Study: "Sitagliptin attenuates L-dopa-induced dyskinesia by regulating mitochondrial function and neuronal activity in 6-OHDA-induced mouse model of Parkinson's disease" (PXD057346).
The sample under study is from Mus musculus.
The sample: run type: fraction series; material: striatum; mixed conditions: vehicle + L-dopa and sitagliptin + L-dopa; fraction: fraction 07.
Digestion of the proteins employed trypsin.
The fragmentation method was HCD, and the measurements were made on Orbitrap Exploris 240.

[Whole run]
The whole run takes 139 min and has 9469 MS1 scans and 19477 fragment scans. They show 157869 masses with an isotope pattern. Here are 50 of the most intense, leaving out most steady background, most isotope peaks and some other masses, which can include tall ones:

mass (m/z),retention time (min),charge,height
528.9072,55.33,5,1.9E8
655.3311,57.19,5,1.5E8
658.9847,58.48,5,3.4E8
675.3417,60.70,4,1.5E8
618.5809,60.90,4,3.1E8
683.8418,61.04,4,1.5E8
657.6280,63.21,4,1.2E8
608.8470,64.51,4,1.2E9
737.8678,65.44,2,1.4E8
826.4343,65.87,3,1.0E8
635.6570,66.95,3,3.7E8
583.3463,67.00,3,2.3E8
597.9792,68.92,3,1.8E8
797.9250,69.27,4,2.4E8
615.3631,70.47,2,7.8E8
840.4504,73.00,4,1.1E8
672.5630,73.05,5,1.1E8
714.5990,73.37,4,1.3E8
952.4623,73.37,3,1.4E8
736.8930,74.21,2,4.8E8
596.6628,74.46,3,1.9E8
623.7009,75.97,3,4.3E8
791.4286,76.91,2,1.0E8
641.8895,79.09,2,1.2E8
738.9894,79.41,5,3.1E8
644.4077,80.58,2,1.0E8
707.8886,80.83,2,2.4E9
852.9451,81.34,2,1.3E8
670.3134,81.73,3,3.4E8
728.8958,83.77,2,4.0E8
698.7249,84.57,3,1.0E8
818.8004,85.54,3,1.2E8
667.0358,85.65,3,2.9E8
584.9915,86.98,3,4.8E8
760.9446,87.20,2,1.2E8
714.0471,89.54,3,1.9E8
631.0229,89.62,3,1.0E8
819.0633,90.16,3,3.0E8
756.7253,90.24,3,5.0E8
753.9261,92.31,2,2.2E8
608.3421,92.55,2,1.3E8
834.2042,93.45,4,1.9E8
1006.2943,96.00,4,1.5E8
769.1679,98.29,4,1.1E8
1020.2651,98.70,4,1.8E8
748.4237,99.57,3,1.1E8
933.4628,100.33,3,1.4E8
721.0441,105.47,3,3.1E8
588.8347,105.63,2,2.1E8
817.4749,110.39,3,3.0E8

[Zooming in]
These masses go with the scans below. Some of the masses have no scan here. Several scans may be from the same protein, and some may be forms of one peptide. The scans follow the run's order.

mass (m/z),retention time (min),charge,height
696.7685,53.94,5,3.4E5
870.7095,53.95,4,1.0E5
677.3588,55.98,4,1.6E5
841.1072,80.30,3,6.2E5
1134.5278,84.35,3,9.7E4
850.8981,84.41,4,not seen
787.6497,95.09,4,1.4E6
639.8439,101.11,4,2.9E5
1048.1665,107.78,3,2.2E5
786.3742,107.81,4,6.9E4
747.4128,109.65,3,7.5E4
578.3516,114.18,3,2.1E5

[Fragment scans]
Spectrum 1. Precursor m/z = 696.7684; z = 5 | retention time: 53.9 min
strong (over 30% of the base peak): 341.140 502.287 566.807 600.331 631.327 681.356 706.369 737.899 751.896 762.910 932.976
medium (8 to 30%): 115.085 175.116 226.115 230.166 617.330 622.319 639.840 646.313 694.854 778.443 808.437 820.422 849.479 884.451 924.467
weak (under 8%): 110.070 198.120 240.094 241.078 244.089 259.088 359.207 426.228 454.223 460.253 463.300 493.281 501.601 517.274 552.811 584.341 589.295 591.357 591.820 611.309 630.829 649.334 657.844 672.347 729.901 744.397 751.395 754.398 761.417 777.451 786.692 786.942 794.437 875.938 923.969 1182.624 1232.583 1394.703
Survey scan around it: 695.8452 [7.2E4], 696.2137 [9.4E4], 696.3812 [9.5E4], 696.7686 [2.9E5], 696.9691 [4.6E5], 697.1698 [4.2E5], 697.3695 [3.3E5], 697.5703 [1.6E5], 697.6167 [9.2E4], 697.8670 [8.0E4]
Top candidate: (tmt)-ETGEK(tmt)EEQLIPQDIPDGHRAPPPLAQR
Match confidence: firm
Protein: Protein FAM117B (Fam117b, Q3U3E2)
Annotated peaks:
m/z 110.07: immonium H
m/z 175.12: y1
m/z 198.12: int PQ-CO
m/z 226.12: int PQ
m/z 230.17: tag ion
m/z 241.08: int EE-H2O
m/z 244.09: int QD
m/z 259.09: int EE
m/z 341.14: int PQD
m/z 359.21: b1
m/z 454.22: int IPQD
m/z 460.25: b2
m/z 493.28: b5-H2O++
m/z 502.29: b5++
m/z 517.27: b3
m/z 566.81: b6++
m/z 584.34: y5
m/z 591.82: y11-NH3++
m/z 600.33: y11++
m/z 622.32: y17+++
m/z 631.33: b7++
m/z 646.31: b4
m/z 649.33: y12-NH3++
m/z 657.84: y12++
m/z 706.37: y13++
m/z 744.40: int K(tmt)EEQ
m/z 751.90: b9++
m/z 754.40: y14-NH3++
m/z 761.42: y7-NH3
m/z 762.91: y14++
m/z 778.44: y7
m/z 808.44: b10++
m/z 820.42: y15++
m/z 849.48: y8
m/z 875.94: y16-NH3++
m/z 884.45: y16++
m/z 923.97: y17-H2O++
m/z 924.47: y17-NH3++
m/z 932.98: y17++
m/z 1182.62: y11-NH3
m/z 1394.70: y13-NH3

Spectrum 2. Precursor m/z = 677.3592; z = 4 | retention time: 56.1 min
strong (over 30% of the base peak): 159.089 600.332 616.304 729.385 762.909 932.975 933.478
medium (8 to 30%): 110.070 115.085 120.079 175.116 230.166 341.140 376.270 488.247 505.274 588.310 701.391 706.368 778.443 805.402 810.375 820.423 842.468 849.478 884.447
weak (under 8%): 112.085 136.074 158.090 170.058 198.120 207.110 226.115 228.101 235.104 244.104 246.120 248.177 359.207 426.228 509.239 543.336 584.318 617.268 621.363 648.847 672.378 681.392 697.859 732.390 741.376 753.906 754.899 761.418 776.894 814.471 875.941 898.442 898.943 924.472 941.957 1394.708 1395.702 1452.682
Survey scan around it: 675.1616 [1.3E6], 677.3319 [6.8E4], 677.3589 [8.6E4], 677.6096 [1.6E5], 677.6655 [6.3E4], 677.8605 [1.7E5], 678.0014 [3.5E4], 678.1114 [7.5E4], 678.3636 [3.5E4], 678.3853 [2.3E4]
Relative to scan 1, the neutral mass is about 773.40 Da lighter. The peaks in common include scan 1's y7, y8, y11++, y13++, y14++, y15++, y16++ and y17++.
Top candidate: (tmt)-EEQLIPQDIPDGHRAPPPLAQR
Match confidence: firm
Protein: Protein FAM117B (Fam117b, Q3U3E2)
Annotated peaks:
m/z 110.07: immonium H
m/z 112.09: immonium R-NH3
m/z 158.09: y1-NH3
m/z 175.12: y1
m/z 198.12: int PQ-CO
m/z 226.12: int PQ
m/z 230.17: tag ion
m/z 341.14: int PQD
m/z 359.21: b1
m/z 488.25: b2
m/z 588.31: a3
m/z 600.33: y11++
m/z 616.30: b3
m/z 681.39: y6
m/z 697.86: y13-NH3++
m/z 701.39: a4
m/z 706.37: y13++
m/z 729.39: b4
m/z 753.91: y14-H2O++
m/z 761.42: y7-NH3
m/z 762.91: y14++
m/z 778.44: y7
m/z 814.47: a5
m/z 820.42: y15++
m/z 842.47: b5
m/z 849.48: y8
m/z 875.94: y16-NH3++
m/z 884.45: y16++
m/z 932.98: y17++
m/z 933.48: y17++ isotope
m/z 1394.71: y13-NH3
m/z 1395.70: y13-NH3 isotope

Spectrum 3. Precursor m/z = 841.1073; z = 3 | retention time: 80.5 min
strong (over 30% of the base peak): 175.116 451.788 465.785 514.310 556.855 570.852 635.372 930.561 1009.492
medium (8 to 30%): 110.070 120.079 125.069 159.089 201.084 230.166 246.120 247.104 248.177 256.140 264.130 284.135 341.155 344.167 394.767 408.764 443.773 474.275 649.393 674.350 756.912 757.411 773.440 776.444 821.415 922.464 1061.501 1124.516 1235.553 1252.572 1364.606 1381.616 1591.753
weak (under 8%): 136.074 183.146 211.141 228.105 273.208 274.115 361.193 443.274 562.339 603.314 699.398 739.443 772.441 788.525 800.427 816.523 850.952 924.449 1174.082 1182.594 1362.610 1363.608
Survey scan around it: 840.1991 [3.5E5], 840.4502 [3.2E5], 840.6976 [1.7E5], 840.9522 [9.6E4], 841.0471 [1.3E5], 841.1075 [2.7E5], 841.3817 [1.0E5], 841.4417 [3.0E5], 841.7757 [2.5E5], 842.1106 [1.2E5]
Top candidate: (tmt)-AK(tmt)GTNPLEQDSTFAELWR
Match confidence: firm
Protein: Glutamate receptor ionotropic, delta-1 (Grid1, Q61627)
Annotated peaks:
m/z 120.08: immonium F
m/z 159.09: immonium W
m/z 175.12: y1
m/z 183.15: int PL-CO
m/z 201.08: int AE
m/z 211.14: int PL
m/z 230.17: tag ion
m/z 273.21: a1
m/z 344.17: y2-NH3
m/z 361.19: y2
m/z 408.76: b4++
m/z 465.79: b5++
m/z 474.28: y3
m/z 514.31: b6++
m/z 562.34: b7-NH3++
m/z 570.85: b7++
m/z 603.31: y4
m/z 635.37: b8++
m/z 674.35: y5
m/z 699.40: b9++
m/z 756.91: b10++
m/z 757.41: b10++ isotope
m/z 788.53: a4
m/z 800.43: b11++
m/z 816.52: b4
m/z 821.42: y6
m/z 850.95: b12++
m/z 922.46: y7
m/z 930.56: b5
m/z 1009.49: y8
m/z 1124.52: y9
m/z 1235.55: y10-NH3
m/z 1252.57: y10
m/z 1363.61: y11-H2O
m/z 1364.61: y11-H2O isotope
m/z 1381.62: y11
m/z 1591.75: y13

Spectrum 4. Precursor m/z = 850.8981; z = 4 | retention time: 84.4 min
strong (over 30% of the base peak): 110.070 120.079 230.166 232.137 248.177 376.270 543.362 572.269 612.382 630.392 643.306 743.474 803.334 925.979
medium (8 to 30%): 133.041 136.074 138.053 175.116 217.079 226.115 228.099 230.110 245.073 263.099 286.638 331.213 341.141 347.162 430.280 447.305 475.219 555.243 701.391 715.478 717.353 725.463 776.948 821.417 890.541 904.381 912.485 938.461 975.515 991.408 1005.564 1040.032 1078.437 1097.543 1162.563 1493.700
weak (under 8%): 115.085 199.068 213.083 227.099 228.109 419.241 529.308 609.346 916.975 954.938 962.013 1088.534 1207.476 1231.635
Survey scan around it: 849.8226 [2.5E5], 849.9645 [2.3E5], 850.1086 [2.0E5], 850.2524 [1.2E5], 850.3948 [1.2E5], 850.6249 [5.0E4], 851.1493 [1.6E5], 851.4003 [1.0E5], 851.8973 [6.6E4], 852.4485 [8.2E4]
Top candidate: (tmt)-TVLSLFDEDEDK(tmt)VEDESSTC(cam)APQDGR
Match confidence: firm
Protein: WASH complex subunit 2 (Washc2, Q6PGL7)
Annotated peaks:
m/z 120.08: immonium F
m/z 133.04: immonium C(cam)
m/z 175.12: y1
m/z 199.07: int ES-H2O
m/z 217.08: int ES
m/z 226.12: int PQ
m/z 230.17: tag ion
m/z 232.14: y2
m/z 245.07: int DE
m/z 263.10: int FD
m/z 286.64: y5++
m/z 331.21: b1
m/z 341.14: int PQD
m/z 347.16: y3
m/z 430.28: b2
m/z 475.22: y4
m/z 543.36: b3
m/z 555.24: y5-NH3
m/z 572.27: y5
m/z 612.38: b4-H2O
m/z 630.39: b4
m/z 643.31: y6
m/z 701.39: int EDK(tmt)V
m/z 715.48: a5
m/z 717.35: int DEDK(tmt)
m/z 725.46: b5-H2O
m/z 743.47: b5
m/z 803.33: y7
m/z 890.54: b6
m/z 904.38: y8
m/z 916.98: b12-H2O++
m/z 925.98: b12++
m/z 975.52: b13++
m/z 991.41: y9
m/z 1005.56: b7
m/z 1040.03: b14++
m/z 1078.44: y10
m/z 1088.53: b15-H2O++
m/z 1097.54: b15++
m/z 1207.48: y11
m/z 1493.70: b11

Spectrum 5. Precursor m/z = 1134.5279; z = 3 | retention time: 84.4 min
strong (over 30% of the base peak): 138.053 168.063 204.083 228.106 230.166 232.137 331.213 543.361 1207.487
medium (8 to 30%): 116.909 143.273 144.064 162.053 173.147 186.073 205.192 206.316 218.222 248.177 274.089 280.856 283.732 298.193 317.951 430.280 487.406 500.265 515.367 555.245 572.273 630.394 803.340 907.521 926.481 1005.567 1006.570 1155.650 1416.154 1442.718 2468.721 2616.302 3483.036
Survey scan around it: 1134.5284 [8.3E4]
Top candidate: (tmt)-TVLSLFDEDEDK(tmt)VEDESSTC(cam)APQDGR at M+1
Match confidence: good
Protein: WASH complex subunit 2 (Washc2, Q6PGL7)
Annotated peaks:
m/z 230.17: tag ion
m/z 232.14: y2
m/z 331.21: b1
m/z 430.28: b2
m/z 515.37: a3
m/z 543.36: b3
m/z 555.25: y5-NH3
m/z 572.27: y5
m/z 630.39: b4
m/z 803.34: y7
m/z 1005.57: b7
m/z 1006.57: b7 isotope
m/z 1207.49: y11

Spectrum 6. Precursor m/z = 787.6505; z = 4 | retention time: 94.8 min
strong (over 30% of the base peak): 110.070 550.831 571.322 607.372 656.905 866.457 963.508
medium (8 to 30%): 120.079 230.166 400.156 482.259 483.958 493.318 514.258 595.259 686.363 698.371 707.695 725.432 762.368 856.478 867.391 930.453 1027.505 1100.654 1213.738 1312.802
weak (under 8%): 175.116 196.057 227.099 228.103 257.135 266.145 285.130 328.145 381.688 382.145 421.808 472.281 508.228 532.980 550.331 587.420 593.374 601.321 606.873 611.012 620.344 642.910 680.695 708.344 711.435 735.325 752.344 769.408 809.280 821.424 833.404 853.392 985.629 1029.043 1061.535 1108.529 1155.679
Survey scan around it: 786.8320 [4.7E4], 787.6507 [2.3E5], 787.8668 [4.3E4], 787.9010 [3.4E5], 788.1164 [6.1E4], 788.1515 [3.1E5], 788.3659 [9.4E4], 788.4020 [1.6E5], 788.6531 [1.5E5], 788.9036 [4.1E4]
Top candidate: (tmt)-K(tmt)LGIDDLVHFDFM(ox)DPPAPETLM(ox)R
Match confidence: firm
Protein: ATP-dependent RNA helicase DHX15 (Dhx15, O35286)
Annotated peaks:
m/z 110.07: immonium H
m/z 120.08: immonium F
m/z 175.12: y1
m/z 227.10: int PE
m/z 230.17: tag ion
m/z 257.14: int HF-CO
m/z 266.15: int PPA
m/z 285.13: int HF
m/z 328.15: int PET
m/z 381.69: y6++
m/z 400.16: int HFD
m/z 472.28: y4-CH4SO
m/z 482.26: y9-CH4SO++
m/z 483.96: b9+++
m/z 493.32: b5++
m/z 514.26: y9++
m/z 532.98: b10+++
m/z 550.83: b6++
m/z 571.32: b11+++
m/z 587.42: b1
m/z 601.32: y5-CH4SO
m/z 607.37: b7++
m/z 620.34: b12+++
m/z 656.91: b8++
m/z 698.37: y6-CH4SO
m/z 707.70: b14+++
m/z 725.43: b9++
m/z 762.37: y6
m/z 769.41: y7-CH4SO
m/z 833.40: y7
m/z 856.48: b11++
m/z 866.46: y8-CH4SO
m/z 930.45: y8
m/z 963.51: y9-CH4SO
m/z 985.63: b5
m/z 1027.51: y9
m/z 1100.65: b6
m/z 1213.74: b7
m/z 1312.80: b8

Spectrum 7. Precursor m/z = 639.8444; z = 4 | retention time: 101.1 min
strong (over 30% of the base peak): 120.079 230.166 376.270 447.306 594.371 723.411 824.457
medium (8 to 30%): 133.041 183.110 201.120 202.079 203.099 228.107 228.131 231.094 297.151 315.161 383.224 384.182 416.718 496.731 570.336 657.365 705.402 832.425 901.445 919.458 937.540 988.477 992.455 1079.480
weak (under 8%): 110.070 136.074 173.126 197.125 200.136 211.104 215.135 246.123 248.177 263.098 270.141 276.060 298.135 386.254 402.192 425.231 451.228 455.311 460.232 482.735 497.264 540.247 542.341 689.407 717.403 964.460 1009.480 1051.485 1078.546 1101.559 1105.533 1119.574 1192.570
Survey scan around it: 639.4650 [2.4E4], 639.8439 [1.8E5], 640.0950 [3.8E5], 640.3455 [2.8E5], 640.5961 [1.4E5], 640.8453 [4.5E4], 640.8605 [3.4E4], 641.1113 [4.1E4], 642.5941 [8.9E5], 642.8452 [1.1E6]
Top candidate: INSLSPK(tmt)DFDC(cam)IITEFAK(tmt)
Match confidence: good
Protein: Leucine-rich glioma-inactivated protein 1 (Lgi1, Q9JIA1)
Annotated peaks:
m/z 120.08: immonium F
m/z 133.04: immonium C(cam)
m/z 173.13: int SL-CO
m/z 183.11: int SL-H2O
m/z 197.13: int IT-H2O
m/z 200.14: a2
m/z 201.12: int SL
m/z 202.08: int NS
m/z 203.10: int TE-CO
m/z 211.10: b2-NH3
m/z 215.14: int IT
m/z 228.13: b2
m/z 230.17: tag ion
m/z 231.09: int TE
m/z 263.10: int DF
m/z 276.06: int DC(cam)
m/z 297.15: b3-H2O
m/z 298.14: b3-NH3
m/z 315.16: b3
m/z 376.27: y1
m/z 402.19: int NSLS
m/z 447.31: y2
m/z 455.31: int PK(tmt)
m/z 497.26: b5-H2O
m/z 542.34: int SPK(tmt)
m/z 570.34: int PK(tmt)D
m/z 594.37: y3
m/z 657.37: int SPK(tmt)D
m/z 705.40: y4-H2O
m/z 717.40: int PK(tmt)DF
m/z 723.41: y4
m/z 824.46: y5
m/z 832.43: int PK(tmt)DFD
m/z 937.54: y6
m/z 992.46: int PK(tmt)DFDC(cam)

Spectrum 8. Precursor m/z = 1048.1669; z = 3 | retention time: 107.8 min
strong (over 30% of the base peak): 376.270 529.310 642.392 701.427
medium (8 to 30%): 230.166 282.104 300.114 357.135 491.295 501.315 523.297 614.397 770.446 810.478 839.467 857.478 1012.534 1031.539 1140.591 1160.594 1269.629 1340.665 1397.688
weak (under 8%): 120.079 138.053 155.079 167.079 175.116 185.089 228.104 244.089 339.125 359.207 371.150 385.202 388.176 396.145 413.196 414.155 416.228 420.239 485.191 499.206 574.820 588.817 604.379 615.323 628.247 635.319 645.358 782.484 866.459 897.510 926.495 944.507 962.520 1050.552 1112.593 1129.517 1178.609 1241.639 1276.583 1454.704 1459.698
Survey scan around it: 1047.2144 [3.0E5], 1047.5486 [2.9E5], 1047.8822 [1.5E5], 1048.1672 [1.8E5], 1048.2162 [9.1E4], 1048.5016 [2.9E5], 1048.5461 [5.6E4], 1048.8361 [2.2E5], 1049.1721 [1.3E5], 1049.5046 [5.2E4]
Top candidate: (tmt)-EGLLPASDQEAGGPSDIFSSSS(ph)PLDK(tmt)
Match confidence: good
Protein: WASH complex subunit 2 (Washc2, Q6PGL7)
Annotated peaks:
m/z 120.08: immonium F
m/z 155.08: int GP
m/z 167.08: int PS-H2O
m/z 185.09: int PS
m/z 230.17: tag ion
m/z 244.09: int DQ
m/z 282.10: int PSD-H2O
m/z 300.11: int PSD
m/z 357.14: int GPSD
m/z 359.21: b1
m/z 371.15: int PASD
m/z 376.27: y1
m/z 413.20: int PSDI
m/z 416.23: b2
m/z 491.30: y2
m/z 499.21: int PASDQ
m/z 501.32: a3
m/z 529.31: b3
m/z 604.38: y3
m/z 614.40: a4
m/z 628.25: int PASDQE
m/z 642.39: b4
m/z 701.43: y4
m/z 770.45: y5-H3PO4
m/z 782.48: a6
m/z 810.48: b6
m/z 857.48: y6-H3PO4
m/z 897.51: b7
m/z 944.51: y7-H3PO4
m/z 1012.53: b8
m/z 1031.54: y8-H3PO4
m/z 1112.59: a9
m/z 1129.52: y8
m/z 1140.59: b9
m/z 1178.61: y9-H3PO4
m/z 1241.64: a10
m/z 1269.63: b10
m/z 1276.58: y9
m/z 1340.67: b11
m/z 1397.69: b12
m/z 1454.70: b13

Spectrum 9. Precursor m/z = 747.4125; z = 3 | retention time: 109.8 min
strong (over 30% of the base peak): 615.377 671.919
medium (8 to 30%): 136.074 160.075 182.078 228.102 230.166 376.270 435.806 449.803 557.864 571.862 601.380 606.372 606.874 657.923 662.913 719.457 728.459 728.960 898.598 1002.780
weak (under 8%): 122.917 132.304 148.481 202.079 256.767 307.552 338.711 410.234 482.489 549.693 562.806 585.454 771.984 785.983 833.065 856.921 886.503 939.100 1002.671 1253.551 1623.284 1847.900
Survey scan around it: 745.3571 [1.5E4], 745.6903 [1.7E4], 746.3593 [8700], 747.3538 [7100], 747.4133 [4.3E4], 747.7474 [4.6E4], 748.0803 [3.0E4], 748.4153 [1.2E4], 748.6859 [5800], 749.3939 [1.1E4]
Top candidate: (tmt)-K(tmt)LPTPFSLLNSDSSLY
Match confidence: good
Protein: Rhophilin-2 (Rhpn2, Q8BWR8)
Annotated peaks:
m/z 136.07: immonium Y
m/z 182.08: y1
m/z 202.08: int NS
m/z 230.17: tag ion
m/z 449.80: b4++
m/z 571.86: b6++
m/z 606.37: b7-H2O++
m/z 606.87: b7-H2O++ isotope
m/z 615.38: b7++
m/z 662.91: b8-H2O++
m/z 671.92: b8++
m/z 719.46: b9-H2O++
m/z 728.46: b9++
m/z 728.96: b9++ isotope
m/z 886.50: b12++
m/z 898.60: b4

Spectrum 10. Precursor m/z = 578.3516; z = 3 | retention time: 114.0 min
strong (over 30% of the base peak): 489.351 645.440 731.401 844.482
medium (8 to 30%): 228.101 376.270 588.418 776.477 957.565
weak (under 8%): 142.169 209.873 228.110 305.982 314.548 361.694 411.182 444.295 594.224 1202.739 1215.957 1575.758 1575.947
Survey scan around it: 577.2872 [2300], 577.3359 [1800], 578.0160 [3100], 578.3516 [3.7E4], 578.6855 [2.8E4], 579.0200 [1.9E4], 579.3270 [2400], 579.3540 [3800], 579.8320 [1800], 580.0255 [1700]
Top candidate: (tmt)-TLATDILMGVLK(tmt)
Match confidence: firm
Protein: ATP-dependent RNA helicase DHX15 (Dhx15, O35286)
Annotated peaks:
m/z 376.27: y1
m/z 444.30: b2
m/z 489.35: y2
m/z 588.42: y3
m/z 645.44: y4
m/z 731.40: b5
m/z 776.48: y5
m/z 844.48: b6
m/z 957.57: b7

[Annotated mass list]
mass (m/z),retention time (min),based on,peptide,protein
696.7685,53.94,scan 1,(tmt)-ETGEK(tmt)EEQLIPQDIPDGHRAPPPLAQR,Fam117b
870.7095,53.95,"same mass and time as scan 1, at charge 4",(tmt)-ETGEK(tmt)EEQLIPQDIPDGHRAPPPLAQR,Fam117b
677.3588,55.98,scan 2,(tmt)-EEQLIPQDIPDGHRAPPPLAQR,Fam117b
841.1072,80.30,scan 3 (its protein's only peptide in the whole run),(tmt)-AK(tmt)GTNPLEQDSTFAELWR,Grid1 (rests on one peptide)
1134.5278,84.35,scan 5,(tmt)-TVLSLFDEDEDK(tmt)VEDESSTC(cam)APQDGR at M+1,Washc2
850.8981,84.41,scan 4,(tmt)-TVLSLFDEDEDK(tmt)VEDESSTC(cam)APQDGR,Washc2
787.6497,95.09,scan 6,(tmt)-K(tmt)LGIDDLVHFDFM(ox)DPPAPETLM(ox)R,Dhx15
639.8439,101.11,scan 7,INSLSPK(tmt)DFDC(cam)IITEFAK(tmt),Lgi1
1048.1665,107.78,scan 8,(tmt)-EGLLPASDQEAGGPSDIFSSSS(ph)PLDK(tmt),Washc2
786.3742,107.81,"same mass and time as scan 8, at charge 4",(tmt)-EGLLPASDQEAGGPSDIFSSSS(ph)PLDK(tmt),Washc2
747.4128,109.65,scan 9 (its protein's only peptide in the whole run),(tmt)-K(tmt)LPTPFSLLNSDSSLY,Rhpn2 (rests on one peptide)
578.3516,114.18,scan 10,(tmt)-TLATDILMGVLK(tmt),Dhx15

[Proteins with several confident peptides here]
- Scans 1 and 2: 2 peptides of Protein FAM117B (Fam117b, Q3U3E2). These scans cover residues 354-380 of its 584 residues.
- Scans 4, 5 and 8: 2 peptides of WASH complex subunit 2 (Washc2, Q6PGL7). These scans cover residues 762-787 and 795-820 of its 1334 residues.
- Scans 6 and 10: 2 peptides of ATP-dependent RNA helicase DHX15 (Dhx15, O35286). These scans cover residues 266-277 and 516-538 of its 795 residues.